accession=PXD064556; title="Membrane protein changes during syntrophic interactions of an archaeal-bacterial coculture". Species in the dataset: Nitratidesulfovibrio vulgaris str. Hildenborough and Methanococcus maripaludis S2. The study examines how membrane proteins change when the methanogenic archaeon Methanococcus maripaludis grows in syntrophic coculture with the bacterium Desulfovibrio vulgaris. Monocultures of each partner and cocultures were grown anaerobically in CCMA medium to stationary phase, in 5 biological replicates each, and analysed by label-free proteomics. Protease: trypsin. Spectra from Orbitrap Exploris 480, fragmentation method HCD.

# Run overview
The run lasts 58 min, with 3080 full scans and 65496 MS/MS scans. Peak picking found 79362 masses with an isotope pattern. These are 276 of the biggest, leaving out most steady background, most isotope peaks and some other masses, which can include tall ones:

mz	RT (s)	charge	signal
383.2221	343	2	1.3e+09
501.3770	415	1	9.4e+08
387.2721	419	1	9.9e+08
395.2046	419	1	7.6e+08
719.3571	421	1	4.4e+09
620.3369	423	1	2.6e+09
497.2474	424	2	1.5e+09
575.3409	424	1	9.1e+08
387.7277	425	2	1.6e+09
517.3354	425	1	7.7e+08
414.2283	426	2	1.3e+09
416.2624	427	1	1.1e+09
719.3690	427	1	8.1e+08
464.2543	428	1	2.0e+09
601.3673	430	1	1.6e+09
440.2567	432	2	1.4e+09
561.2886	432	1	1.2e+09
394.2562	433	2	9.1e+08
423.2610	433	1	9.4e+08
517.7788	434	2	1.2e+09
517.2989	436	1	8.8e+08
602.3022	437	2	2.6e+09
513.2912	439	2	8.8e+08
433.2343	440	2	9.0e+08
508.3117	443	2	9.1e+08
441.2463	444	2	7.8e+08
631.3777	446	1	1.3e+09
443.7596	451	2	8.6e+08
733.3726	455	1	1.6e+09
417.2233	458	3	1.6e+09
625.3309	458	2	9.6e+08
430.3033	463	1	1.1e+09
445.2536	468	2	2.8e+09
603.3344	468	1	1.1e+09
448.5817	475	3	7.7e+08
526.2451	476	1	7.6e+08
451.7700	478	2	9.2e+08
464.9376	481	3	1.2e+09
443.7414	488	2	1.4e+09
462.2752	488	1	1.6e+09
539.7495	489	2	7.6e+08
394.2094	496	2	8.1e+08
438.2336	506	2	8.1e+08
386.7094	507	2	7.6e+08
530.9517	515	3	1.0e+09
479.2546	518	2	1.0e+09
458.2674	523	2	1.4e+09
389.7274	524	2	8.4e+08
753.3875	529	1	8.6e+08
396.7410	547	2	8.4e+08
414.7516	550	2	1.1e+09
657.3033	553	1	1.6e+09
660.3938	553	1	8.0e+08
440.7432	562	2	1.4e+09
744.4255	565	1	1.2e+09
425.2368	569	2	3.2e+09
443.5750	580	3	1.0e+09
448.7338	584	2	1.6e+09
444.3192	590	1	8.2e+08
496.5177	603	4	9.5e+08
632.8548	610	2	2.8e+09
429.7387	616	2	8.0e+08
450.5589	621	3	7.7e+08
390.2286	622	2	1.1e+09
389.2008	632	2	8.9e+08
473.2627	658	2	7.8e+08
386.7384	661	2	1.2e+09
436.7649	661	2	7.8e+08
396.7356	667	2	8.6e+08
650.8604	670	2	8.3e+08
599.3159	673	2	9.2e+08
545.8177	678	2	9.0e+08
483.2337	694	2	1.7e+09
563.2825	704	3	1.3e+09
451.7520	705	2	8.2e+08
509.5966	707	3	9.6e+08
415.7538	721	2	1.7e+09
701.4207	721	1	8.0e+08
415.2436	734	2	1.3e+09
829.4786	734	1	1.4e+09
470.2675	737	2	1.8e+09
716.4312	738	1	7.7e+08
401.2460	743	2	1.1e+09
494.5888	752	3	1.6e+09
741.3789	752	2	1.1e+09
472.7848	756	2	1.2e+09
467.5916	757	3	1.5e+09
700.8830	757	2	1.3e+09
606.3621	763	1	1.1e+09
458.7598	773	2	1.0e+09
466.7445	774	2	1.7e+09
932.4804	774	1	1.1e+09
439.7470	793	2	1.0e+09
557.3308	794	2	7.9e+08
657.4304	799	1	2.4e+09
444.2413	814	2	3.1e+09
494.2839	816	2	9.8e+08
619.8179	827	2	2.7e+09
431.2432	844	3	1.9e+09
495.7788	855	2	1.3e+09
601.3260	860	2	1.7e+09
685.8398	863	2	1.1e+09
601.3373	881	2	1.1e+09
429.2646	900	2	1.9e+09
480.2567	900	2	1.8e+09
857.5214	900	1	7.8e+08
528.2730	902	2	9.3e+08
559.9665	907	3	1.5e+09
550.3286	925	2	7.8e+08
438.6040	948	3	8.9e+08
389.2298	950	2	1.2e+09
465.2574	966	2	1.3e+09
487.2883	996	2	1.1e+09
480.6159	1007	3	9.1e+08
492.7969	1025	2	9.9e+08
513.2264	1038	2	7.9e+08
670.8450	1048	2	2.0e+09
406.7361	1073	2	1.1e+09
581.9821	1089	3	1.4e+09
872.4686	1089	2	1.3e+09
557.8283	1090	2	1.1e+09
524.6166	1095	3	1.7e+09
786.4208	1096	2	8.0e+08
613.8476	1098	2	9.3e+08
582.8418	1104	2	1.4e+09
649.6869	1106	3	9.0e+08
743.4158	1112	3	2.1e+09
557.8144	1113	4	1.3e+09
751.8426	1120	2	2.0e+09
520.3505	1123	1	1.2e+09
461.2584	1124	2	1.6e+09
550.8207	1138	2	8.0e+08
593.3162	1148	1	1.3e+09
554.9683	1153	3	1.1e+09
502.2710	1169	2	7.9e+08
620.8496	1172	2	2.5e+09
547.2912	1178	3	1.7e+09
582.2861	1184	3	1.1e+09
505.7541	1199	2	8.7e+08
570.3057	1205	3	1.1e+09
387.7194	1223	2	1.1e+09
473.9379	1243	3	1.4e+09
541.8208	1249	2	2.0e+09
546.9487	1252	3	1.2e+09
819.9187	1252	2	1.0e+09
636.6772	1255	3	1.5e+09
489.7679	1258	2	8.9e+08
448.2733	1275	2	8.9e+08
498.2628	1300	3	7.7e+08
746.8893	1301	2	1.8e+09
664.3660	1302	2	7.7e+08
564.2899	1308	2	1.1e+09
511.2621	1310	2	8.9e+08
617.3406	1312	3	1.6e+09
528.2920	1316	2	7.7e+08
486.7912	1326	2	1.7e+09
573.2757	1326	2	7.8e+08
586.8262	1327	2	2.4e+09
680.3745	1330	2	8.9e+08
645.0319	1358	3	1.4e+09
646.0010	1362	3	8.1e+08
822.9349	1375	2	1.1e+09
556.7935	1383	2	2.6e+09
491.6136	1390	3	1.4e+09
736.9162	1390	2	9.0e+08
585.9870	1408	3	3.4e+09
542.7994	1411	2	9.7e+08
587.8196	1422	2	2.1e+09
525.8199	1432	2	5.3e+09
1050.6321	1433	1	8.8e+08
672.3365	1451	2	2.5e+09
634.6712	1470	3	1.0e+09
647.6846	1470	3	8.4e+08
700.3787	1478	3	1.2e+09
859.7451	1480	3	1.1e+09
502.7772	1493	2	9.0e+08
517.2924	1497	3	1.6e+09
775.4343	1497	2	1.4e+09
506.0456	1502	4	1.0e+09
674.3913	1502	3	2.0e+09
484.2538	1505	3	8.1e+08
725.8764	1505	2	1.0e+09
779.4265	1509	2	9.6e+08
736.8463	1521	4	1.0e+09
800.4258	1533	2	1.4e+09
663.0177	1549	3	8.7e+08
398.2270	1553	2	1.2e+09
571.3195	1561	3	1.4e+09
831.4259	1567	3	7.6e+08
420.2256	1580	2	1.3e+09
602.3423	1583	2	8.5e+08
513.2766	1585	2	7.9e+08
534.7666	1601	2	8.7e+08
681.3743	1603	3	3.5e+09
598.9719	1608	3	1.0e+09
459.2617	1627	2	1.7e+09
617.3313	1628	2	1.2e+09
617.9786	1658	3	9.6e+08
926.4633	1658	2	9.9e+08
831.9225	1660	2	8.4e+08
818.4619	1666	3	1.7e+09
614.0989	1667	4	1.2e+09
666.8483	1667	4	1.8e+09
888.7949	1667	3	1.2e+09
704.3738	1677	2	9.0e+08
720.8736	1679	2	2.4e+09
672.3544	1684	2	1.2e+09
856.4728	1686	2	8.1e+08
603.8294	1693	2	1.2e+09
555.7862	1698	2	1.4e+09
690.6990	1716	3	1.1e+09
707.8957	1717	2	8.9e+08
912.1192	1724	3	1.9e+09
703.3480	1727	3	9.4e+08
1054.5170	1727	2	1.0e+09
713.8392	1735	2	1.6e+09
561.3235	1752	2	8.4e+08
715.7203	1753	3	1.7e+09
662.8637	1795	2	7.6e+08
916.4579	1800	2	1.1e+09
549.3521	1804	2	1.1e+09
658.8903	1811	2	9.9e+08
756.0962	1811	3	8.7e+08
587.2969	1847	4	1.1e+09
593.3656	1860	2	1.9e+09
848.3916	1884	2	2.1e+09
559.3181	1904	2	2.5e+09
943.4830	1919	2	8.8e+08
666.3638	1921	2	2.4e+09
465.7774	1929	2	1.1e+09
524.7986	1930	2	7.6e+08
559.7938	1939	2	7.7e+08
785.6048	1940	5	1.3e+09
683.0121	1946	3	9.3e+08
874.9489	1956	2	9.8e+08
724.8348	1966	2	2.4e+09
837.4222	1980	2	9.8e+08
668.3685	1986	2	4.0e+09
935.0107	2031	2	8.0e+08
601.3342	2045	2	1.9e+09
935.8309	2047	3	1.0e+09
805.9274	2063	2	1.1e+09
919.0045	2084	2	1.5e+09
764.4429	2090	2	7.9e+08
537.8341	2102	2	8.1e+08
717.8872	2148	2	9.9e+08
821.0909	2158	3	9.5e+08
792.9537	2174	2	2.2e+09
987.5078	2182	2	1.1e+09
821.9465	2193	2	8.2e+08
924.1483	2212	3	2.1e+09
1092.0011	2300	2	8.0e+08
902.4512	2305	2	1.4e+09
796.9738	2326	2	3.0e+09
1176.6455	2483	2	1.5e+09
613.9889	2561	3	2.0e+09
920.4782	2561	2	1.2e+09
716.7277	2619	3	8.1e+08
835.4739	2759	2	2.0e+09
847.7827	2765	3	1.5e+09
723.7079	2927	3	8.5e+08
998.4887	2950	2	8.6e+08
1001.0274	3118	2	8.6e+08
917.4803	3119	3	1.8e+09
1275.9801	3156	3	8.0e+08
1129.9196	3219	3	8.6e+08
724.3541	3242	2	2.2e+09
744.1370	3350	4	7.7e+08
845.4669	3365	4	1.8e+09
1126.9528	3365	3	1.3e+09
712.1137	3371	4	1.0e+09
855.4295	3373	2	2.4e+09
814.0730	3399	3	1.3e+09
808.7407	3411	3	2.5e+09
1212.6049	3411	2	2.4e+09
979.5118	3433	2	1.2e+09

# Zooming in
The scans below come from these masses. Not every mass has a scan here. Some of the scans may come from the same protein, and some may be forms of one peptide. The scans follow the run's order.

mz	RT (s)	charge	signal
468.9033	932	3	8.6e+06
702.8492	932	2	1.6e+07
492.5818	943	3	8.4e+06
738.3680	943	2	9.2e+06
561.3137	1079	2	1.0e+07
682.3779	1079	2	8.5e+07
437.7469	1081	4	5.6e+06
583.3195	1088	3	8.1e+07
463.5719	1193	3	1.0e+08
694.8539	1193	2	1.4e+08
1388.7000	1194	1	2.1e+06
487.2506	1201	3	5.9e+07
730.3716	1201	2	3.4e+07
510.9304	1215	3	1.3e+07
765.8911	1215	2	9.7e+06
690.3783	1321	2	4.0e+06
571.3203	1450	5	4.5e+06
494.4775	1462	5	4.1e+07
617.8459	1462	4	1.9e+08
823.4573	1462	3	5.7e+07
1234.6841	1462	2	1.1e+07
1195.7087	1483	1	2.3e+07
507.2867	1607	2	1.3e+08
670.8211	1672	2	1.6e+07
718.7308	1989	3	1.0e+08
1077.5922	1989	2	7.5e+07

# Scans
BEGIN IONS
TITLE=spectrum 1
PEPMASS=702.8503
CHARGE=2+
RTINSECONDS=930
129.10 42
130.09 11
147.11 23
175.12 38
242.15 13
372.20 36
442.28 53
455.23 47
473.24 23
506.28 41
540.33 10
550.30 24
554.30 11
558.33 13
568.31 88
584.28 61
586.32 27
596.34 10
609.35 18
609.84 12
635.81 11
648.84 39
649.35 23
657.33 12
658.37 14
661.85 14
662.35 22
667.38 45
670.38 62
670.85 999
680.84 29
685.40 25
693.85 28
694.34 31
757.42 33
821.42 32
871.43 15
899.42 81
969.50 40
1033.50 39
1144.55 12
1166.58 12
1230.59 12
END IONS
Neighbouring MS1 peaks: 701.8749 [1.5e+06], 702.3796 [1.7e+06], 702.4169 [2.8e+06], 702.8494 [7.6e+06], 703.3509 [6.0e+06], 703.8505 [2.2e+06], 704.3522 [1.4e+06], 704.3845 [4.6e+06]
Best hit: TNRPDSIDM(+15.99)ALR
Assignment confidence: 0.55
Annotation: 175.12 [y1], 372.20 [b3], 442.28 [y4-CH4SO], 506.28 [y4], 584.28 [b5], 670.85 [precursor-CH4SO 2+], 693.85 [precursor-H2O 2+], 694.34 [precursor-NH3 2+], 757.42 [y7-CH4SO], 821.42 [y7], 871.43 [a8], 899.42 [b8], 969.50 [y9-CH4SO], 1033.50 [y9], 1166.58 [b11-CH4SO], 1230.59 [b11]

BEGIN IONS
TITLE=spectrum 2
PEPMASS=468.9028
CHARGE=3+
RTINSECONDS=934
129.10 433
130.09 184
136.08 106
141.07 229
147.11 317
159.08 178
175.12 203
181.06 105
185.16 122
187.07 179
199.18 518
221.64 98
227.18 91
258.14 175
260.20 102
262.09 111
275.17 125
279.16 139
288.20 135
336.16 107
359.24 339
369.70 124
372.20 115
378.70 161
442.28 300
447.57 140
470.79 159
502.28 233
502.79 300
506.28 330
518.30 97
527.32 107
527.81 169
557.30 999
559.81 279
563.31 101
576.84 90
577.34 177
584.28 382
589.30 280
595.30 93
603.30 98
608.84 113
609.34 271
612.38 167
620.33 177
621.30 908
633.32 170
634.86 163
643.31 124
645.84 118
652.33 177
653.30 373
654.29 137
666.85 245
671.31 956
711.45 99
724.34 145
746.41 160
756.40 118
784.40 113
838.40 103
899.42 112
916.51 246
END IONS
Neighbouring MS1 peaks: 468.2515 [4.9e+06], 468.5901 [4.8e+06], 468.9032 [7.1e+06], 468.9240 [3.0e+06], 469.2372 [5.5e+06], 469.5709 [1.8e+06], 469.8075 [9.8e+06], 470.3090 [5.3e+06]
Best hit: TNRPDSIDM(+15.99)ALR
Assignment confidence: 0.99
Annotation: 175.12 [y1], 288.20 [y2], 336.16 [b6 2+], 359.24 [y3], 372.20 [b3], 442.28 [y4-CH4SO], 447.57 [precursor-CH4SO 3+], 506.28 [y4], 557.30 [y5-CH4SO], 563.31 [y10-CH4SO 2+], 584.28 [b5], 595.30 [y10 2+], 603.30 [y5-H2O], 620.33 [y11-CH4SO 2+], 621.30 [y5], 643.31 [y11-H2O 2+], 652.33 [y11 2+], 653.30 [b6-H2O], 671.31 [b6], 756.40 [a7], 784.40 [b7], 899.42 [b8]

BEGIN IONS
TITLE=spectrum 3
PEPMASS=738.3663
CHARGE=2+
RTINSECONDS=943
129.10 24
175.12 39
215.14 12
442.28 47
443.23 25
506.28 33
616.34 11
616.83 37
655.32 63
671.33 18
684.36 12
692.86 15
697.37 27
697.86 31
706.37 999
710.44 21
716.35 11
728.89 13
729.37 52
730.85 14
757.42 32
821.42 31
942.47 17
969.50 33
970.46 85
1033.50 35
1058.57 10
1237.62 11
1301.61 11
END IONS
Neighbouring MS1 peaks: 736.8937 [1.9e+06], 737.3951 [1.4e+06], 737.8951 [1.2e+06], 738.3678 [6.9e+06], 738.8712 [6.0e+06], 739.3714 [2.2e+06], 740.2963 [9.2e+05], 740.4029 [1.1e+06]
Compared with scan 2, the neutral mass is about 71.03 Da heavier. Shared peaks include scan 2's y1 and y4. Moved by the same mass: that scan's b3 to 443.23 (b4 here), b5 to 655.32 (b6 here), b8 to 970.46 (b9 here).
Best hit: ATNRPDSIDM(+15.99)ALR
Assignment confidence: 0.65
Annotation: 175.12 [y1], 442.28 [y4-CH4SO], 443.23 [b4], 506.28 [y4], 655.32 [b6], 706.37 [precursor-CH4SO 2+], 729.37 [precursor-H2O 2+], 757.42 [y7-CH4SO], 821.42 [y7], 969.50 [y9-CH4SO], 970.46 [b9], 1033.50 [y9], 1237.62 [b12-CH4SO], 1301.61 [b12]

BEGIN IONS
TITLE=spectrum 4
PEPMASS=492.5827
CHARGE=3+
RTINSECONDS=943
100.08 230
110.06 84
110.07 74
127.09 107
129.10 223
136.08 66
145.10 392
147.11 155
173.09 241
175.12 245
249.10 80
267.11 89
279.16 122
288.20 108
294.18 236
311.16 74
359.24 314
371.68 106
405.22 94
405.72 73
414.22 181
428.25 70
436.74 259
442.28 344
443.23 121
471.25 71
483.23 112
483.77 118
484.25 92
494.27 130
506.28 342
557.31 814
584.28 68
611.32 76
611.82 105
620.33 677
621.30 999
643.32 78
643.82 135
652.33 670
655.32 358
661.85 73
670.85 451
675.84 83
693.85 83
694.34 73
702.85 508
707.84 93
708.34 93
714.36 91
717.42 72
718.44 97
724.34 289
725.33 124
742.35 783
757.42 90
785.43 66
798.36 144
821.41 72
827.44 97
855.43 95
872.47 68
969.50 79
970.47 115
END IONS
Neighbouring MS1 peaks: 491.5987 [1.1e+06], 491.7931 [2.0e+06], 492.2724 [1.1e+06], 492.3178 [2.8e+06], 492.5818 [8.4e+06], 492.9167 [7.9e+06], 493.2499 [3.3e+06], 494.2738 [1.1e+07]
Relative to scan 2, this peptide measures about 71.04 Da heavier. Shared peaks include that scan's y1, y2, y3, y4, y5 and y11 2+. Shifted by that mass, divided by the ion's charge: that scan's b5 to 655.32 (b6 here), b6 to 742.35 (b7 here), b6 2+ to 371.68 (b7 2+ here), b7 to 855.43 (b8 here).
Best hit: ATNRPDSIDM(+15.99)ALR
Assignment confidence: 0.99
Annotation: 145.10 [a2], 173.09 [b2], 175.12 [y1], 279.16 [y5-CH4SO 2+], 288.20 [y2], 311.16 [y5 2+], 359.24 [y3], 371.68 [b7 2+], 442.28 [y4-CH4SO], 471.25 [precursor-CH4SO 3+], 483.23 [internal NRPD], 506.28 [y4], 557.31 [y5-CH4SO], 620.33 [y11-CH4SO 2+], 621.30 [y5], 643.32 [y11-H2O 2+], 643.82 [y11-NH3 2+], 652.33 [y11 2+], 655.32 [b6], 670.85 [y12-CH4SO 2+], 693.85 [y12-H2O 2+], 694.34 [y12-NH3 2+], 702.85 [y12 2+], 714.36 [a7], 724.34 [b7-H2O], 725.33 [b7-NH3], 742.35 [b7], 757.42 [y7-CH4SO], 827.44 [a8], 855.43 [b8], 969.50 [y9-CH4SO]

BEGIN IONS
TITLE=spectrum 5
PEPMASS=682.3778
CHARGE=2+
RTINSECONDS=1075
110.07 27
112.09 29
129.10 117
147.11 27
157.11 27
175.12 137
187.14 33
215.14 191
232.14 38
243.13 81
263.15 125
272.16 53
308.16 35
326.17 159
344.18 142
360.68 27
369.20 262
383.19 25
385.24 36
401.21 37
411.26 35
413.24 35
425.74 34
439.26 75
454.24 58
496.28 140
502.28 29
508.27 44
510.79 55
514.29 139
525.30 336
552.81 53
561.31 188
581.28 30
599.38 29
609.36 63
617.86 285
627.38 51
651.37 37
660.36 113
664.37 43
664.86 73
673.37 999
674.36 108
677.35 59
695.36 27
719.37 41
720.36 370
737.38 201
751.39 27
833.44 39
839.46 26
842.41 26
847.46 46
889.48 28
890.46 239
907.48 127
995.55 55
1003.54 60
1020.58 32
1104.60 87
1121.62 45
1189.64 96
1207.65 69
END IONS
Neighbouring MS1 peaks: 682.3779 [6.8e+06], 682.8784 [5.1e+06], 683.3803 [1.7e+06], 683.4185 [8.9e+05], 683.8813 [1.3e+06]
Best hit: EITIGIPDRHGR
Assignment confidence: 0.99
Annotation: 110.07 [Imm-H], 112.09 [Imm-R-NH3], 157.11 [y1-H2O], 175.12 [y1], 215.14 [a2], 232.14 [y2], 243.13 [b2], 272.16 [internal TIG], 326.17 [b3-H2O], 344.18 [b3], 360.68 [y6-NH3 2+], 369.20 [y3], 383.19 [internal GIPD], 385.24 [internal ITIG], 425.74 [y7 2+], 439.26 [b4-H2O], 454.24 [y8 2+], 496.28 [b5-H2O], 502.28 [y9-NH3 2+], 508.27 [y4-NH3], 510.79 [y9 2+], 514.29 [b5], 525.30 [y4], 561.31 [y10 2+], 599.38 [a6], 609.36 [b6-H2O], 617.86 [y11 2+], 627.38 [b6], 673.37 [precursor-H2O 2+], 719.37 [y6-H2O], 720.36 [y6-NH3], 737.38 [y6], 833.44 [y7-NH3], 839.46 [b8], 889.48 [y8-H2O], 890.46 [y8-NH3], 907.48 [y8], 995.55 [b9], 1003.54 [y9-NH3], 1020.58 [y9], 1104.60 [y10-NH3], 1121.62 [y10], 1189.64 [b11]

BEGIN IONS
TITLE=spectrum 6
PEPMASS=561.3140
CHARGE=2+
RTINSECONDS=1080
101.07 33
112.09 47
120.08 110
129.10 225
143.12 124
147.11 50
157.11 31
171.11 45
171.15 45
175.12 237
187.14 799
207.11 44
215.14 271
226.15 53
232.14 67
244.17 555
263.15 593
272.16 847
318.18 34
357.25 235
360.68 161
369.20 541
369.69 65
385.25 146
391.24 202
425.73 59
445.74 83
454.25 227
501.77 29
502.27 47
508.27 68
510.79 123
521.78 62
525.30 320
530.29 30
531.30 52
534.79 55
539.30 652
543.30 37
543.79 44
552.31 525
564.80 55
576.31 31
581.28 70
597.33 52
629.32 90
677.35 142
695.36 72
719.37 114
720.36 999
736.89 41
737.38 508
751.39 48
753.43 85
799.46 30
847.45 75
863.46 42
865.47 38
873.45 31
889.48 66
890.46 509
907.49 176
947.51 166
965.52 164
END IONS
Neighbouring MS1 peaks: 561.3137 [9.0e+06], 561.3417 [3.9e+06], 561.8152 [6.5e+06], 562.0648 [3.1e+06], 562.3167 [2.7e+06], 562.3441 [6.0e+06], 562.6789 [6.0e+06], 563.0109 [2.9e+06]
Compared with scan 5, the neutral mass is about 242.13 Da lighter. The two peak together, so the shorter may have broken off the longer in the ion source. Recurring here: scan 5's y2, y3, y4, y6, y7 2+, y8, y8 2+ and y9 2+. Moved by the same mass: scan 5's b5 to 272.16 (b3 here), b6 to 385.25 (b4 here), b8 to 597.33 (b6 here), b9 to 753.43 (b7 here), b11 to 947.51 (b9 here).
Best hit: TIGIPDRHGR
Assignment confidence: 0.99
Annotation: 112.09 [Imm-R-NH3], 143.12 [internal IG-CO], 157.11 [y1-H2O], 171.11 [internal IG], 175.12 [y1], 187.14 [a2], 215.14 [b2], 232.14 [y2], 244.17 [a3], 272.16 [b3], 357.25 [a4], 360.68 [y6-NH3 2+], 369.20 [y3], 385.25 [b4], 425.73 [y7 2+], 445.74 [y8-NH3 2+], 454.25 [y8 2+], 502.27 [y9-NH3 2+], 508.27 [y4-NH3], 510.79 [y9 2+], 525.30 [y4], 552.31 [precursor-H2O 2+], 597.33 [b6], 719.37 [y6-H2O], 720.36 [y6-NH3], 737.38 [y6], 753.43 [b7], 889.48 [y8-H2O], 890.46 [y8-NH3], 907.49 [y8], 947.51 [b9]

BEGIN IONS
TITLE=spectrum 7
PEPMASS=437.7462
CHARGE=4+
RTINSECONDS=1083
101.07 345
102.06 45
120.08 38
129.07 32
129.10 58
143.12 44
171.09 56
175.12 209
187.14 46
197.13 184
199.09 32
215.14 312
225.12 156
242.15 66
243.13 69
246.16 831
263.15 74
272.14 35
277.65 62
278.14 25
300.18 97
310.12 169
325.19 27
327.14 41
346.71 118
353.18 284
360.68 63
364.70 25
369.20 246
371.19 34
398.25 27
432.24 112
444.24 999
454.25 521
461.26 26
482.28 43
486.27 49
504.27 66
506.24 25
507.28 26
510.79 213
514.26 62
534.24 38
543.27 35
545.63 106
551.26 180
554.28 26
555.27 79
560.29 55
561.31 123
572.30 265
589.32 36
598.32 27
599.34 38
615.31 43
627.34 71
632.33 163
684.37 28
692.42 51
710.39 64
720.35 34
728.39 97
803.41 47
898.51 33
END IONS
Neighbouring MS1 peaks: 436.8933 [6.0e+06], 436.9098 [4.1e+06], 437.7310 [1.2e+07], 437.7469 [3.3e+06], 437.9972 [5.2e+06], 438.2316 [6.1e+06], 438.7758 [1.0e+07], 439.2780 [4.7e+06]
Compared with scan 5, this peptide measures about 384.21 Da heavier. Recurring here: that scan's y1, y8 2+, y9 2+ and y10 2+. Shifted by that mass: that scan's b2 to 627.34 (b5 here), b3 to 728.39 (b6 here), b5 to 898.51 (b8 here).
Best hit: LDREITIGIPDRHGR
Assignment confidence: 0.99
Annotation: 102.06 [Imm-E], 175.12 [y1], 263.15 [y4 2+], 360.68 [y6-NH3 2+], 364.70 [b6 2+], 454.25 [y8 2+], 510.79 [y9 2+], 514.26 [b4], 545.63 [y14 3+], 561.31 [y10 2+], 627.34 [b5], 710.39 [b6-H2O], 720.35 [y6-NH3], 728.39 [b6], 898.51 [b8]

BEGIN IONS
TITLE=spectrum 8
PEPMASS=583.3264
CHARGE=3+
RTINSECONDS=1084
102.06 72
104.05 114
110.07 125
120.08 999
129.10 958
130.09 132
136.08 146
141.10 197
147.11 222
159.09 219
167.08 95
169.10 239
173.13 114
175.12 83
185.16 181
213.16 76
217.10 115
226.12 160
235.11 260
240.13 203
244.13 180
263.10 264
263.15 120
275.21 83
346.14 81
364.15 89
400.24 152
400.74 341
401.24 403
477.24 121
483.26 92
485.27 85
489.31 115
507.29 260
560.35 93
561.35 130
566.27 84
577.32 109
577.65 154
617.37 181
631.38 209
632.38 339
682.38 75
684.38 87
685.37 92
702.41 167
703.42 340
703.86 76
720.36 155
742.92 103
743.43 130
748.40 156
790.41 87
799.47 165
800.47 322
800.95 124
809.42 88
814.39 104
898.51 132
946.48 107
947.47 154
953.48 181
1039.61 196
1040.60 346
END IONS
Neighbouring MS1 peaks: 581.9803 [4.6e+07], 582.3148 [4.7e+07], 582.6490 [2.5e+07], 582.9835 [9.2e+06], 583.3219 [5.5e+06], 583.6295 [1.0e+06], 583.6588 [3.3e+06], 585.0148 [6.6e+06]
Same neutral mass as scan 7, in a different charge state and at about the same time. Shared peaks include that scan's b8, y1 and y4 2+.
Best hit: LDREITIGIPDRHGR
Assignment confidence: 0.90
Annotation: 102.06 [Imm-E], 110.07 [Imm-H], 175.12 [y1], 263.15 [y4 2+], 507.29 [y4-H2O], 577.32 [precursor-H2O 3+], 577.65 [precursor-NH3 3+], 682.38 [y12 2+], 720.36 [y6-NH3], 809.42 [y14-NH3 2+], 898.51 [b8]
Probable co-eluting peptide: FDTVDKPAAPAAATQLK (3+, m/z 581.98): 147.11 [y1], 263.10 [b2], 364.15 [b3], 489.31 [y4], 631.38 [y6], 702.41 [y7]

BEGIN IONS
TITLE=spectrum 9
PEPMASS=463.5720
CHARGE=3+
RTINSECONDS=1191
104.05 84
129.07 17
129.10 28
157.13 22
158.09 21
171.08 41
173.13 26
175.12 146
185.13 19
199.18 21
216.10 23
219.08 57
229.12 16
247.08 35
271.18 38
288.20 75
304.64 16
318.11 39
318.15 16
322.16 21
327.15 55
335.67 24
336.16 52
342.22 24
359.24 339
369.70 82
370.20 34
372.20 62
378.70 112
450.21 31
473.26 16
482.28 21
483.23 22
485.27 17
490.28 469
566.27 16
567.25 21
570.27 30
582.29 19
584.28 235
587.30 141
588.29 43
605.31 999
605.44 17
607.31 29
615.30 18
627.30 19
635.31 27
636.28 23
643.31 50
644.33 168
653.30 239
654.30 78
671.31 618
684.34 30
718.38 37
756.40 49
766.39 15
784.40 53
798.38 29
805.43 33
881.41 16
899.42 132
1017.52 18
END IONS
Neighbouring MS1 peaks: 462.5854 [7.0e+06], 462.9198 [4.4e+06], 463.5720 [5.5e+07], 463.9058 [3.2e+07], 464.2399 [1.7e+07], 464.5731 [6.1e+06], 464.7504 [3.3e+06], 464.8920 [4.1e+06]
Relative to scan 2, the neutral mass is about 15.99 Da lighter. The peaks in common include scan 2's b5, b6, b6 2+, b7, b8, y1, y2 and y3. Shifted by that mass, divided by the ion's charge: that scan's y4 to 490.28, y5 to 605.31, y10 2+ to 587.30, y11 2+ to 644.33.
Best hit: TNRPDSIDMALR
Assignment confidence: 0.99
Annotation: 104.05 [Imm-M], 157.13 [internal AL-CO], 158.09 [y1-NH3], 175.12 [y1], 185.13 [internal AL], 216.10 [b2], 219.08 [internal DM-CO], 229.12 [internal ID], 247.08 [internal DM], 271.18 [y2-NH3], 288.20 [y2], 318.11 [internal DMA], 327.15 [b6-H2O 2+], 336.16 [b6 2+], 342.22 [y3-NH3], 359.24 [y3], 372.20 [b3], 450.21 [b8 2+], 473.26 [y4-NH3], 483.23 [internal NRPD], 490.28 [y4], 566.27 [b5-H2O], 567.25 [b5-NH3], 584.28 [b5], 587.30 [y10 2+], 588.29 [y5-NH3], 605.31 [y5], 643.31 [a6], 644.33 [y11 2+], 653.30 [b6-H2O], 671.31 [b6], 718.38 [y6], 756.40 [a7], 766.39 [b7-H2O], 784.40 [b7], 805.43 [y7], 881.41 [b8-H2O], 899.42 [b8], 1017.52 [y9]

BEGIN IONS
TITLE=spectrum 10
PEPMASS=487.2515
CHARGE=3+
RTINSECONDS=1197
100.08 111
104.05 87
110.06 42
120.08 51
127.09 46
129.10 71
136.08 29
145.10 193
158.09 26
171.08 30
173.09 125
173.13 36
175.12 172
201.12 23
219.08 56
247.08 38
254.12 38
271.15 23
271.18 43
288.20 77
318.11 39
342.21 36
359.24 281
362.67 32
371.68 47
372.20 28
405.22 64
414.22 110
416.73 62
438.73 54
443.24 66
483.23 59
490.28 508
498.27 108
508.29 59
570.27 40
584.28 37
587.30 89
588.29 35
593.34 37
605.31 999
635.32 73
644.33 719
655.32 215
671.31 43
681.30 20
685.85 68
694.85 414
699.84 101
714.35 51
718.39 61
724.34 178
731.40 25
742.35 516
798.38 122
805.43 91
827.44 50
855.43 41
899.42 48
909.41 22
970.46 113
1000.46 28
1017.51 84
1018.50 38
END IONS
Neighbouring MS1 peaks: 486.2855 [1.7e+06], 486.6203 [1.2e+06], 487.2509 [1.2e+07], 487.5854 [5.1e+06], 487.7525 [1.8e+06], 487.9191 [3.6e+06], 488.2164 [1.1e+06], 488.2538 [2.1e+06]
Against scan 4, this peptide measures about 15.99 Da lighter. The peaks in common include that scan's b2, b6, b7, b7 2+, b8, y1, y2 and y3. Moved by the same mass, divided by the ion's charge: scan 4's y4 to 490.28, y5 to 605.31, y11 2+ to 644.33, y12 2+ to 694.85.
Best hit: ATNRPDSIDMALR
Assignment confidence: 0.99
Annotation: 104.05 [Imm-M], 145.10 [a2], 158.09 [y1-NH3], 173.09 [b2], 173.13 [internal SI-CO], 175.12 [y1], 201.12 [internal SI], 219.08 [internal DM-CO], 247.08 [internal DM], 271.15 [internal NR], 288.20 [y2], 318.11 [internal DMA], 342.21 [y3-NH3], 359.24 [y3], 362.67 [b7-H2O 2+], 371.68 [b7 2+], 372.20 [internal TNR], 443.24 [b4], 483.23 [internal NRPD], 490.28 [y4], 587.30 [y10 2+], 605.31 [y5], 635.32 [y11-H2O 2+], 644.33 [y11 2+], 655.32 [b6], 685.85 [y12-H2O 2+], 694.85 [y12 2+], 714.35 [a7], 718.39 [y6], 724.34 [b7-H2O], 742.35 [b7], 805.43 [y7], 827.44 [a8], 855.43 [b8], 970.46 [b9], 1017.51 [y9]

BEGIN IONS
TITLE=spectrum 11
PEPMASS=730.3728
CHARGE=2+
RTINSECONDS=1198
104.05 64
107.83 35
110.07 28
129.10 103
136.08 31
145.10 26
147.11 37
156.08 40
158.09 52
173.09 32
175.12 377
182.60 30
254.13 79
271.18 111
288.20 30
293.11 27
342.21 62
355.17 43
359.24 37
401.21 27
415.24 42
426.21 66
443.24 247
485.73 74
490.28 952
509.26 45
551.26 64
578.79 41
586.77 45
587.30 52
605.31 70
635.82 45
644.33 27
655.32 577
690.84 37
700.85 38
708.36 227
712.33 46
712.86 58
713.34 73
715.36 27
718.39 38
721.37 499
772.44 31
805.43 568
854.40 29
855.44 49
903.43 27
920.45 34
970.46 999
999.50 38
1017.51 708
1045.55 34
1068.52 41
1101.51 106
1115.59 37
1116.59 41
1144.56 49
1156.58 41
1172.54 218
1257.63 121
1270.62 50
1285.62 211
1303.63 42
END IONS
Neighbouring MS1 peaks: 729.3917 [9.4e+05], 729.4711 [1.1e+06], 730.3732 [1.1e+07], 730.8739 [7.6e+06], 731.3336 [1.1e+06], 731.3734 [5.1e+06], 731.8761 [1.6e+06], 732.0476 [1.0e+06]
The same neutral mass as scan 10, in a different charge state and at about the same time. Recurring here: that scan's y2, y3, y4, y5, y6, y7, y9 and y11 2+.
Best hit: ATNRPDSIDMALR
Assignment confidence: 0.99
Annotation: 104.05 [Imm-M], 145.10 [a2], 158.09 [y1-NH3], 173.09 [b2], 175.12 [y1], 271.18 [y2-NH3], 288.20 [y2], 342.21 [y3-NH3], 359.24 [y3], 415.24 [a4], 426.21 [b4-NH3], 443.24 [b4], 485.73 [b9 2+], 490.28 [y4], 509.26 [y9 2+], 551.26 [b10 2+], 578.79 [y10-NH3 2+], 586.77 [b11 2+], 605.31 [y5], 635.82 [y11-NH3 2+], 644.33 [y11 2+], 655.32 [b6], 718.39 [y6], 721.37 [precursor-H2O 2+], 805.43 [y7], 855.44 [b8], 903.43 [y8-NH3], 920.45 [y8], 970.46 [b9], 999.50 [y9-H2O], 1017.51 [y9], 1101.51 [b10], 1156.58 [y10-NH3], 1172.54 [b11], 1257.63 [a12], 1270.62 [y11-NH3], 1285.62 [b12]

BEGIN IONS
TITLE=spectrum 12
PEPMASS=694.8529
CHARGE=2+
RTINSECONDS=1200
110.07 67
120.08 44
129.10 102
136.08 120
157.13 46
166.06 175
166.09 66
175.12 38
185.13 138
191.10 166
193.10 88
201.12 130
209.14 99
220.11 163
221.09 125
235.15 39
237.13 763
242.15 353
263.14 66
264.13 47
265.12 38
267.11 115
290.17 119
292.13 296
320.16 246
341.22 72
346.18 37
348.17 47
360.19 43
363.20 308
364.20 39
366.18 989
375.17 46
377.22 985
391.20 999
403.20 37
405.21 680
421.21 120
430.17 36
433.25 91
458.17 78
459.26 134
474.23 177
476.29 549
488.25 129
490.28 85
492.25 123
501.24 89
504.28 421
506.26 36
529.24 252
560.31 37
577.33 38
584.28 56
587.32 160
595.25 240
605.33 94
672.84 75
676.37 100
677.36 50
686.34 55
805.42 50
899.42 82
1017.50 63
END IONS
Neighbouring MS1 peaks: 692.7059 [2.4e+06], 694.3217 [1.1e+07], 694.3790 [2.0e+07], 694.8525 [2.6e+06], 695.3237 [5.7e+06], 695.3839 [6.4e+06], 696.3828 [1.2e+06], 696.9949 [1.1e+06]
The same neutral mass and time as scan 9, whose b5, b8, y4, y7 and y9 recur. So this is probably the same peptide, though this scan can't settle it alone.
Best hit: unknown

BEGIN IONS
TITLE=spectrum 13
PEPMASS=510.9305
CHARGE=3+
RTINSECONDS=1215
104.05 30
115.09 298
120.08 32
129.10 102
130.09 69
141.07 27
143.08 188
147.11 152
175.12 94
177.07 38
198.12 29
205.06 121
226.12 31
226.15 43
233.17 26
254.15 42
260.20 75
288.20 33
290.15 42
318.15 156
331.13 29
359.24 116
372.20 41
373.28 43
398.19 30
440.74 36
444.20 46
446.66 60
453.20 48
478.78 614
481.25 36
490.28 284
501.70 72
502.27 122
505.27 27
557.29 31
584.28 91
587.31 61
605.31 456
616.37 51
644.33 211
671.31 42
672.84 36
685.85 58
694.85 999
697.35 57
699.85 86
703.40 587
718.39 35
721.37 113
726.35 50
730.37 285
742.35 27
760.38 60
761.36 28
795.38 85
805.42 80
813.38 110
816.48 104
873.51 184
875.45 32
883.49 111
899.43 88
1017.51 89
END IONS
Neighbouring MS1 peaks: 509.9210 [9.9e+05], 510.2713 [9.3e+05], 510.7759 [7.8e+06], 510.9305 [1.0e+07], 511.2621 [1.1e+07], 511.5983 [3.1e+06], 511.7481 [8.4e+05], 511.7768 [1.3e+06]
Relative to scan 10, the neutral mass is about 71.04 Da heavier. Recurring here: that scan's y4, y5, y6, y7, y9, y10 2+, y11 2+ and y12 2+. Moved by the same mass: that scan's b6 to 726.35 (b7 here), b7 to 813.38 (b8 here).
Best hit: AATNRPDSIDMALR
Assignment confidence: 0.99
Annotation: 104.05 [Imm-M], 115.09 [a2], 143.08 [b2], 175.12 [y1], 226.12 [b3-H2O], 288.20 [y2], 359.24 [y3], 372.20 [internal TNR], 398.19 [b8-H2O 2+], 490.28 [y4], 587.31 [y10 2+], 605.31 [y5], 644.33 [y11 2+], 685.85 [y12-H2O 2+], 694.85 [y12 2+], 718.39 [y6], 721.37 [y13-H2O 2+], 726.35 [b7], 730.37 [y13 2+], 795.38 [b8-H2O], 805.42 [y7], 813.38 [b8], 1017.51 [y9]

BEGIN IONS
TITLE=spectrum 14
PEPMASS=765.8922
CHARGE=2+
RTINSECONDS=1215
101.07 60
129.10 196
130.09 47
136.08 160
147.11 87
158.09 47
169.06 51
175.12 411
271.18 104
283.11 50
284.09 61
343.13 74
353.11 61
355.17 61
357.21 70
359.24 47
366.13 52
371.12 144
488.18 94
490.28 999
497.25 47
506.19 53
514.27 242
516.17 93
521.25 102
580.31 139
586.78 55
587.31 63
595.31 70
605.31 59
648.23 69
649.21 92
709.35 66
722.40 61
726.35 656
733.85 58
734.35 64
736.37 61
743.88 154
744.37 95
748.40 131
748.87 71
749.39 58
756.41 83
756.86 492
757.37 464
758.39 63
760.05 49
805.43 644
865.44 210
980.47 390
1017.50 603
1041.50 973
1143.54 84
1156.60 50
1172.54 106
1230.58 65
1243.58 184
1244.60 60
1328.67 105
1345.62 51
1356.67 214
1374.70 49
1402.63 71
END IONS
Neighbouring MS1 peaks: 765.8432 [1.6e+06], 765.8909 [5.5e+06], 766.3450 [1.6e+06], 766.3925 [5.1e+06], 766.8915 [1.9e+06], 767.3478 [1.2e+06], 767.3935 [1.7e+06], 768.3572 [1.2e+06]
Same neutral mass as scan 13, at another charge and at about the same time. Recurring here: scan 13's b7, y1, y3, y4, y5, y7, y9 and y10 2+.
Best hit: AATNRPDSIDMALR
Assignment confidence: 0.99
Annotation: 158.09 [y1-NH3], 175.12 [y1], 271.18 [y2-NH3], 359.24 [y3], 490.28 [y4], 497.25 [b5-NH3], 514.27 [b5], 521.25 [b10 2+], 586.78 [b11 2+], 587.31 [y10 2+], 605.31 [y5], 726.35 [b7], 757.37 [precursor-NH3 2+], 805.43 [y7], 1017.50 [y9], 1041.50 [b10], 1172.54 [b11], 1243.58 [b12], 1328.67 [a13], 1356.67 [b13]

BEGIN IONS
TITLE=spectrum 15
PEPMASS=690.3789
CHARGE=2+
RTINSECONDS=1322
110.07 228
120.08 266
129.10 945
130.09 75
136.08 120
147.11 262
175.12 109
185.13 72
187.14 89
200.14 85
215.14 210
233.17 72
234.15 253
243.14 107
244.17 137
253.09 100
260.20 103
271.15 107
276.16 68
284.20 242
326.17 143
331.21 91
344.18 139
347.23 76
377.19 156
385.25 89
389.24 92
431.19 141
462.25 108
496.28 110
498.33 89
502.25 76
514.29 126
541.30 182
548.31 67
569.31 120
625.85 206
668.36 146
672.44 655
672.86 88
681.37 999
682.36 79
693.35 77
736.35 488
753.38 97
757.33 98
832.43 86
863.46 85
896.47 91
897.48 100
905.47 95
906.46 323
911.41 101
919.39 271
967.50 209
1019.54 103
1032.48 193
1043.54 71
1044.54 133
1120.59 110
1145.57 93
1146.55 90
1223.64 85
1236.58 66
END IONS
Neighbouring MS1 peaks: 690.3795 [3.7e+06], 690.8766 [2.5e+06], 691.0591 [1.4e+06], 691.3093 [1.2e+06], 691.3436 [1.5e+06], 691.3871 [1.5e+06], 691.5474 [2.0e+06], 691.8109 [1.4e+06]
Relative to scan 5, this peptide measures about 16.00 Da heavier. Recurring here: that scan's b2, b3, b5 and y1. Moved by the same mass, divided by the ion's charge: that scan's y4 to 541.30, y6 to 753.38, y8 2+ to 462.25, y10 2+ to 569.31, y11 2+ to 625.85.
Best hit: EITIGIPDRH(+15.99)GR
Assignment confidence: 0.70
Annotation: 110.07 [Imm-H], 175.12 [y1], 215.14 [a2], 243.14 [b2], 284.20 [internal IGI], 326.17 [b3-H2O], 344.18 [b3], 377.19 [y6 2+], 385.25 [internal ITIG], 462.25 [y8 2+], 496.28 [b5-H2O], 514.29 [b5], 541.30 [y4], 569.31 [y10 2+], 625.85 [y11 2+], 681.37 [precursor-H2O 2+], 736.35 [y6-NH3], 753.38 [y6], 905.47 [y8-H2O], 906.46 [y8-NH3], 1019.54 [y9-NH3], 1120.59 [y10-NH3]

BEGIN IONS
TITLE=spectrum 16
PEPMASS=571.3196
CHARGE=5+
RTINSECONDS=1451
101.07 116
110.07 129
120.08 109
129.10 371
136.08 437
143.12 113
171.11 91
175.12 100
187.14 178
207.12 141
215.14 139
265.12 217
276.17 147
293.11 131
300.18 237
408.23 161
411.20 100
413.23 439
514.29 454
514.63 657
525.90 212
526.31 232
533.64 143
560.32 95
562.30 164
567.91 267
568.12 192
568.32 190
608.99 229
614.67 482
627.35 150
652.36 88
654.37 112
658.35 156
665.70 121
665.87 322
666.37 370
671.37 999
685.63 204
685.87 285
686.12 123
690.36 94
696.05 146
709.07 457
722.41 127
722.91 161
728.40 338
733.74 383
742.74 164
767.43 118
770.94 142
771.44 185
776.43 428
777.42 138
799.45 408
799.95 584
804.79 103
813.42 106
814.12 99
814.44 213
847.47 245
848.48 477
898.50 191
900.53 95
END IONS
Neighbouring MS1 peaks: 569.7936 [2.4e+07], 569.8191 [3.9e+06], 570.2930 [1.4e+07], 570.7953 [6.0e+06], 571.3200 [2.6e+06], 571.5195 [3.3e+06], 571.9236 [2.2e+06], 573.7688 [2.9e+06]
Relative to scan 7, this peptide measures about 1104.61 Da heavier. Recurring here: that scan's b5, b6, b8 and y1.
Best hit: LDREITIGIPDRHGRNEILQIHTR
Assignment confidence: 0.99
Annotation: 101.07 [Imm-Q], 110.07 [Imm-H], 175.12 [y1], 207.12 [y3 2+], 276.17 [y2], 413.23 [y3], 526.31 [y4], 567.91 [precursor-NH3 5+], 568.12 [precursor-NH3 5+ 13C], 568.32 [precursor-NH3 5+ 13C2], 614.67 [y15 3+], 627.35 [b5], 652.36 [y16 3+], 654.37 [y5], 658.35 [b17 3+], 671.37 [y17 3+], 696.05 [b18 3+], 709.07 [y18 3+], 728.40 [b6], 733.74 [b19 3+], 742.74 [y19 3+], 776.43 [b20 3+], 814.12 [b21 3+], 898.50 [b8]

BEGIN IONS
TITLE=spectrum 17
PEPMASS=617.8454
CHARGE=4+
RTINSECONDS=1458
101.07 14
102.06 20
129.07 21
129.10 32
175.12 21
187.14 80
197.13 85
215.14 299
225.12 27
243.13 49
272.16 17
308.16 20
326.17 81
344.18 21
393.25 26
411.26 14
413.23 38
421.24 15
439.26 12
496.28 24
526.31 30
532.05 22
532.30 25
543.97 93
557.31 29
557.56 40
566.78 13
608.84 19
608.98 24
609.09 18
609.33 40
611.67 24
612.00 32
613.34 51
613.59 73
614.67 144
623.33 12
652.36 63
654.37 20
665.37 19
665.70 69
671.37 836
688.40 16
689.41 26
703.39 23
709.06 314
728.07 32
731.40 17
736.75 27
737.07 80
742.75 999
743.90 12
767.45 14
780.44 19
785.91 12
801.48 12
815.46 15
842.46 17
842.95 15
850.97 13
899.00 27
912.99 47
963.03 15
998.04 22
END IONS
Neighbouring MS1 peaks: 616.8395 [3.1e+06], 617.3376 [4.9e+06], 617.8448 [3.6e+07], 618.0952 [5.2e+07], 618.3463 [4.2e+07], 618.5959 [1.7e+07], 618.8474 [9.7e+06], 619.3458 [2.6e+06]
Compared with scan 16, the neutral mass is about 384.21 Da lighter. The peaks in common include that scan's y3, y4, y5, y15 3+, y16 3+, y17 3+, y18 3+ and y19 3+. Shifted by that mass: that scan's b5 to 243.13 (b2 here), b6 to 344.18 (b3 here).
Best hit: EITIGIPDRHGRNEILQIHTR
Assignment confidence: 0.99
Annotation: 101.07 [Imm-Q], 102.06 [a1], 175.12 [y1], 215.14 [a2], 225.12 [b2-H2O], 243.13 [b2], 272.16 [internal TIG], 326.17 [b3-H2O], 344.18 [b3], 413.23 [y3], 439.26 [b4-H2O], 496.28 [b5-H2O], 526.31 [y4], 532.05 [y18 4+], 532.30 [y18 4+ 13C], 543.97 [y13 3+], 557.31 [y19 4+], 557.56 [y19 4+ 13C], 613.34 [precursor-H2O 4+], 613.59 [precursor-NH3 4+], 614.67 [y15 3+], 652.36 [y16 3+], 654.37 [y5], 671.37 [y17 3+], 709.06 [y18 3+], 742.75 [y19 3+], 767.45 [y6], 780.44 [y20 3+], 785.91 [b14-H2O 2+], 815.46 [y13 2+], 842.46 [b15-H2O 2+], 842.95 [b15-NH3 2+], 899.00 [b16-H2O 2+], 912.99 [y15-NH3 2+], 963.03 [b17-H2O 2+], 998.04 [y17-NH3 2+]

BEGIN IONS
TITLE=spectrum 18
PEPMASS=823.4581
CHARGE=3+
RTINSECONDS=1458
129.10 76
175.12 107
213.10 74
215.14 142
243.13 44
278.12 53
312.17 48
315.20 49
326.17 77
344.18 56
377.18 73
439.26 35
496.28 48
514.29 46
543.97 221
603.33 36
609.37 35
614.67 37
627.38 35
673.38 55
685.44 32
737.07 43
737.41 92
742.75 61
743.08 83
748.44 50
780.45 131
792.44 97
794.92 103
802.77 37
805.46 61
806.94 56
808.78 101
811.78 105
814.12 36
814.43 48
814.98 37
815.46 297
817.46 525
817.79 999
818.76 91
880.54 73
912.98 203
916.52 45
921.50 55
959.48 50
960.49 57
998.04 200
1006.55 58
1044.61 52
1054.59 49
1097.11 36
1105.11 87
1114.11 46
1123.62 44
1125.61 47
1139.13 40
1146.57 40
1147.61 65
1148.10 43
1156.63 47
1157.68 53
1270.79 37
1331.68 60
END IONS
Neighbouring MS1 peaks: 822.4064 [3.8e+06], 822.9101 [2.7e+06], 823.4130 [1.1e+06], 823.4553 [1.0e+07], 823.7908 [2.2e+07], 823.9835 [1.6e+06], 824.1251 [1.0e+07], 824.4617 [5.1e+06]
The same neutral mass as scan 17, at another charge and at about the same time. The peaks in common include that scan's b2, b3, y1, y13 2+, y19 3+ and y20 3+.
Best hit: EITIGIPDRHGRNEILQIHTR
Assignment confidence: 0.99
Annotation: 175.12 [y1], 215.14 [a2], 243.13 [b2], 326.17 [b3-H2O], 344.18 [b3], 439.26 [b4-H2O], 496.28 [b5-H2O], 514.29 [b5], 609.37 [b6-H2O], 673.38 [b12 2+], 737.41 [y12 2+], 742.75 [y19 3+], 780.45 [y20 3+], 794.92 [b14 2+], 806.94 [y13-NH3 2+], 815.46 [y13 2+], 817.46 [precursor-H2O 3+], 817.79 [precursor-NH3 3+], 880.54 [y7], 912.98 [y15-NH3 2+], 921.50 [y15 2+], 998.04 [y17-NH3 2+], 1006.55 [y17 2+], 1054.59 [y18-NH3 2+], 1097.11 [b19 2+], 1105.11 [y19-NH3 2+], 1123.62 [y9], 1147.61 [b20 2+]

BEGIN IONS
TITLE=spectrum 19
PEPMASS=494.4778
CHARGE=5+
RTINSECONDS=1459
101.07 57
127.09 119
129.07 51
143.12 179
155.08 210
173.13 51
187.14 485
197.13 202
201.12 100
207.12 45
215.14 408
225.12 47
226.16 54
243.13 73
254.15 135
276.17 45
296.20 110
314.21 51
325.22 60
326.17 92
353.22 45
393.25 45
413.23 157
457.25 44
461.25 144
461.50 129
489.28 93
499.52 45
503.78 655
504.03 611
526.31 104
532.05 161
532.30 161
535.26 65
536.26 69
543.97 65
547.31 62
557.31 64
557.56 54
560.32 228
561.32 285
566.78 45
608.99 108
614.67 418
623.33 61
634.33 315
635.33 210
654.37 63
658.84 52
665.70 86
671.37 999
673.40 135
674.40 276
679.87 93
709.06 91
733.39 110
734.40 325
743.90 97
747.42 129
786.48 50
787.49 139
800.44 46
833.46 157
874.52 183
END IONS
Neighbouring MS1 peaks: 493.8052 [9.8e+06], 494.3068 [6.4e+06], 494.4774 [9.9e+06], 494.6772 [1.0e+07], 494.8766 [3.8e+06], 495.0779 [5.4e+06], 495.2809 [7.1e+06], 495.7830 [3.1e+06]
The same neutral mass as scan 17, at another charge and at about the same time. Recurring here: scan 17's b2, y3, y4, y5, y13 3+, y15 3+, y17 3+ and y18 3+.
Best hit: EITIGIPDRHGRNEILQIHTR
Assignment confidence: 0.90
Annotation: 101.07 [Imm-Q], 207.12 [y3 2+], 215.14 [a2], 225.12 [b2-H2O], 243.13 [b2], 276.17 [y2], 326.17 [b3-H2O], 413.23 [y3], 489.28 [b9-H2O 2+], 526.31 [y4], 543.97 [y13 3+], 614.67 [y15 3+], 654.37 [y5], 671.37 [y17 3+], 709.06 [y18 3+]

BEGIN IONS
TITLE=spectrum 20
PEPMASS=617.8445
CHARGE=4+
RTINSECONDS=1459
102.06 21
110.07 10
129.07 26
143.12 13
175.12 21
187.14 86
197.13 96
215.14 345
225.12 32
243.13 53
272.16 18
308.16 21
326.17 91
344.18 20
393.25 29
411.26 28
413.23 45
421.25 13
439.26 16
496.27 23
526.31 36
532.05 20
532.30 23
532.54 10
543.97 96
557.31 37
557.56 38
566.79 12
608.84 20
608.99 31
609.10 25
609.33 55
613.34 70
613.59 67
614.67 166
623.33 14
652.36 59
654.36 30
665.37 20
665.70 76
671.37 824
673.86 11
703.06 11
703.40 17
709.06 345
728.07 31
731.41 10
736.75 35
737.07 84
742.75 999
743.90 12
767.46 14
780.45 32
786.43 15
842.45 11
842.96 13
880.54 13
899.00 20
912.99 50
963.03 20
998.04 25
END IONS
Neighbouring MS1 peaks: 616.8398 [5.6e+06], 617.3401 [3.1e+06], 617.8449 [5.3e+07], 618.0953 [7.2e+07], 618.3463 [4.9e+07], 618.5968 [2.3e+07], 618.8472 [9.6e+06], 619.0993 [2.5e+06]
Same neutral mass as scan 18, at another charge and at about the same time. The peaks in common include that scan's b2, b3, y1, y7, y19 3+ and y20 3+.
Best hit: EITIGIPDRHGRNEILQIHTR
Assignment confidence: 0.99
Annotation: 102.06 [a1], 110.07 [Imm-H], 175.12 [y1], 215.14 [a2], 225.12 [b2-H2O], 243.13 [b2], 272.16 [internal TIG], 326.17 [b3-H2O], 344.18 [b3], 413.23 [y3], 439.26 [b4-H2O], 496.27 [b5-H2O], 526.31 [y4], 532.05 [y18 4+], 543.97 [y13 3+], 557.31 [y19 4+], 557.56 [y19 4+ 13C], 613.34 [precursor-H2O 4+], 613.59 [precursor-NH3 4+], 614.67 [y15 3+], 652.36 [y16 3+], 654.36 [y5], 671.37 [y17 3+], 709.06 [y18 3+], 742.75 [y19 3+], 767.46 [y6], 780.45 [y20 3+], 842.45 [b15-H2O 2+], 842.96 [b15-H2O 2+ 13C], 880.54 [y7], 899.00 [b16-H2O 2+], 912.99 [y15-NH3 2+], 963.03 [b17-H2O 2+], 998.04 [y17-NH3 2+]

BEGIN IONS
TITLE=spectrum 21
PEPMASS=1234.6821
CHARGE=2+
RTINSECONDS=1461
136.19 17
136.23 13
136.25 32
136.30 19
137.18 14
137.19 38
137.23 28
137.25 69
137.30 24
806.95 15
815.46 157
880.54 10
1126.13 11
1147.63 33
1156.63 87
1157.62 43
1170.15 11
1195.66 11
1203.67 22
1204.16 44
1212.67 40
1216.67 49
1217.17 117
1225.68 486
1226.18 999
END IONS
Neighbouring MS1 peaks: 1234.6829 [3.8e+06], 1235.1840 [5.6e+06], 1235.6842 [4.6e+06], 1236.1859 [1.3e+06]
Same neutral mass as scan 18, at another charge and at about the same time. The peaks in common include that scan's b20 2+, y7 and y13 2+.
Best hit: EITIGIPDRHGRNEILQIHTR
Assignment confidence: 0.60
Annotation: 806.95 [y13-NH3 2+], 815.46 [y13 2+], 880.54 [y7], 1147.63 [b20 2+], 1170.15 [y20 2+], 1225.68 [precursor-H2O 2+], 1226.18 [precursor-NH3 2+]

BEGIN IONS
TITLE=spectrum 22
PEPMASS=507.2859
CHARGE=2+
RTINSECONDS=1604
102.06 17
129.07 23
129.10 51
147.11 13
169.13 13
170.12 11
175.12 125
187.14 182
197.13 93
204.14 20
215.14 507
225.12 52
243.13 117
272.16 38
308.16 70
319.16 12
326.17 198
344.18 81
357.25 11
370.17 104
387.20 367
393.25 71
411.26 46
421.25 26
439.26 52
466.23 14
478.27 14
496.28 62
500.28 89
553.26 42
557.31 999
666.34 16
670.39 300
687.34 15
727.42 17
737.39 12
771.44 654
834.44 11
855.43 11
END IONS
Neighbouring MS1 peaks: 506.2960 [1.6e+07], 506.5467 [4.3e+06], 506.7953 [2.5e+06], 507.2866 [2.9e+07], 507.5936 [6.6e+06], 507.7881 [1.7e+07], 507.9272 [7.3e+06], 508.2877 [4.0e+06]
Best hit: EITIGIPDR
Assignment confidence: 0.50
Lower-ranked matches: ELTIGIPDR - 0.50
Annotation for the first candidate: 102.06 [a1], 175.12 [y1], 215.14 [a2], 225.12 [b2-H2O], 243.13 [b2], 272.16 [internal TIG], 326.17 [b3-H2O], 344.18 [b3], 370.17 [y3-NH3], 387.20 [y3], 439.26 [b4-H2O], 496.28 [b5-H2O], 500.28 [y4], 557.31 [y5], 670.39 [y6], 771.44 [y7]

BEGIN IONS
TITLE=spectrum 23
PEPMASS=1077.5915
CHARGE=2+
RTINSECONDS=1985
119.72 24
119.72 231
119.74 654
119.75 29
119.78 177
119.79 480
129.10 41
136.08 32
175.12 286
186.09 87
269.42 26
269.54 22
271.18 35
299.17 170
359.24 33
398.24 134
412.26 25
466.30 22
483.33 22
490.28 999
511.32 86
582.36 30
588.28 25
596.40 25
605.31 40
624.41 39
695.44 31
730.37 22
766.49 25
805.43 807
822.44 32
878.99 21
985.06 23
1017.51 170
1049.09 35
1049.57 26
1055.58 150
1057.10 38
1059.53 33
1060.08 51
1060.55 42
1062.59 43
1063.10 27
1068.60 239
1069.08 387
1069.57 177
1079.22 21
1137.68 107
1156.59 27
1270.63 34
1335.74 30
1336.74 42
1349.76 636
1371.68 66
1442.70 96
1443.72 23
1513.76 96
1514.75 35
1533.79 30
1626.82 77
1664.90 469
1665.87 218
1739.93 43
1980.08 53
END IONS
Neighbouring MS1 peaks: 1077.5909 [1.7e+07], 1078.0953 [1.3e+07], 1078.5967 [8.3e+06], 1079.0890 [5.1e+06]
Against scan 14, this peptide measures about 623.40 Da heavier. The peaks in common include scan 14's y1, y3, y4, y5, y7 and y9. Shifted by that mass: that scan's b5 to 1137.68 (b11 here), b7 to 1349.76 (b13 here), b10 to 1664.90 (b16 here), b13 to 1980.08 (b19 here).
Best hit: GQLVILAATNRPDSIDMALR
Assignment confidence: 0.99
Annotation: 175.12 [y1], 186.09 [b2], 271.18 [a3], 299.17 [b3], 359.24 [y3], 398.24 [b4], 483.33 [a5], 490.28 [y4], 511.32 [b5], 605.31 [y5], 624.41 [b6], 695.44 [b7], 730.37 [y13 2+], 766.49 [b8], 805.43 [y7], 822.44 [y15 2+], 985.06 [y18 2+], 1017.51 [y9], 1049.09 [y19 2+], 1069.08 [precursor-NH3 2+], 1137.68 [b11], 1156.59 [y10-NH3], 1270.63 [y11-NH3], 1349.76 [b13], 1371.68 [y12-NH3], 1442.70 [y13-NH3], 1513.76 [y14-NH3], 1626.82 [y15-NH3], 1664.90 [b16], 1739.93 [y16-NH3], 1980.08 [b19]

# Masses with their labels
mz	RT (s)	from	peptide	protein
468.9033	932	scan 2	TNRPDSIDM(+15.99)ALR	CDC48 cell division cycle protein family member (Q6M0U2)
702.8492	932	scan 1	TNRPDSIDM(+15.99)ALR (uncertain)	CDC48 cell division cycle protein family member (Q6M0U2), if the peptide is right
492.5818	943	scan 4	ATNRPDSIDM(+15.99)ALR	CDC48 cell division cycle protein family member (Q6M0U2)
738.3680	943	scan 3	ATNRPDSIDM(+15.99)ALR (uncertain)	CDC48 cell division cycle protein family member (Q6M0U2), if the peptide is right
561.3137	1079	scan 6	TIGIPDRHGR	CDC48 cell division cycle protein family member (Q6M0U2)
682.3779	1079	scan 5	EITIGIPDRHGR	CDC48 cell division cycle protein family member (Q6M0U2)
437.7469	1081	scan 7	LDREITIGIPDRHGR	CDC48 cell division cycle protein family member (Q6M0U2)
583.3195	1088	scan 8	LDREITIGIPDRHGR	CDC48 cell division cycle protein family member (Q6M0U2)
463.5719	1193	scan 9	TNRPDSIDMALR	CDC48 cell division cycle protein family member (Q6M0U2)
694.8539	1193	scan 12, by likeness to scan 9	TNRPDSIDMALR	CDC48 cell division cycle protein family member (Q6M0U2)
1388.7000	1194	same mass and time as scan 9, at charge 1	TNRPDSIDMALR	CDC48 cell division cycle protein family member (Q6M0U2)
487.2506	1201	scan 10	ATNRPDSIDMALR	CDC48 cell division cycle protein family member (Q6M0U2)
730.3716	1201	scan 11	ATNRPDSIDMALR	CDC48 cell division cycle protein family member (Q6M0U2)
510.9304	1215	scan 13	AATNRPDSIDMALR	CDC48 cell division cycle protein family member (Q6M0U2)
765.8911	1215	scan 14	AATNRPDSIDMALR	CDC48 cell division cycle protein family member (Q6M0U2)
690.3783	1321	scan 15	EITIGIPDRH(+15.99)GR (uncertain)	CDC48 cell division cycle protein family member (Q6M0U2), if the peptide is right
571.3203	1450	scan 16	LDREITIGIPDRHGRNEILQIHTR	CDC48 cell division cycle protein family member (Q6M0U2)
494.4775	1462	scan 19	EITIGIPDRHGRNEILQIHTR	CDC48 cell division cycle protein family member (Q6M0U2)
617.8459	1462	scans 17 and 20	EITIGIPDRHGRNEILQIHTR	CDC48 cell division cycle protein family member (Q6M0U2)
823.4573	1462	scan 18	EITIGIPDRHGRNEILQIHTR	CDC48 cell division cycle protein family member (Q6M0U2)
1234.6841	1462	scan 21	EITIGIPDRHGRNEILQIHTR (uncertain)	CDC48 cell division cycle protein family member (Q6M0U2), if the peptide is right
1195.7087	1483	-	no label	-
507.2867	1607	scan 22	EITIGIPDR (I or L uncertain)	CDC48 cell division cycle protein family member (Q6M0U2)
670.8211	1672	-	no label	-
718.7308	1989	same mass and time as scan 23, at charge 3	GQLVILAATNRPDSIDMALR	CDC48 cell division cycle protein family member (Q6M0U2)
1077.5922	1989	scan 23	GQLVILAATNRPDSIDMALR	CDC48 cell division cycle protein family member (Q6M0U2)

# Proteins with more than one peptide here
- Scans 2, 4, 5, 6, 7, 8, 9, 10, 11, 13, 14, 16, 17, 18, 19, 20, 22 and 23: 10 peptides of CDC48 cell division cycle protein family member (MMP0176, Q6M0U2). These scans cover residues 312-331 and 336-359 of its 788 residues. Scans 1, 3, 15 and 21 may belong here too.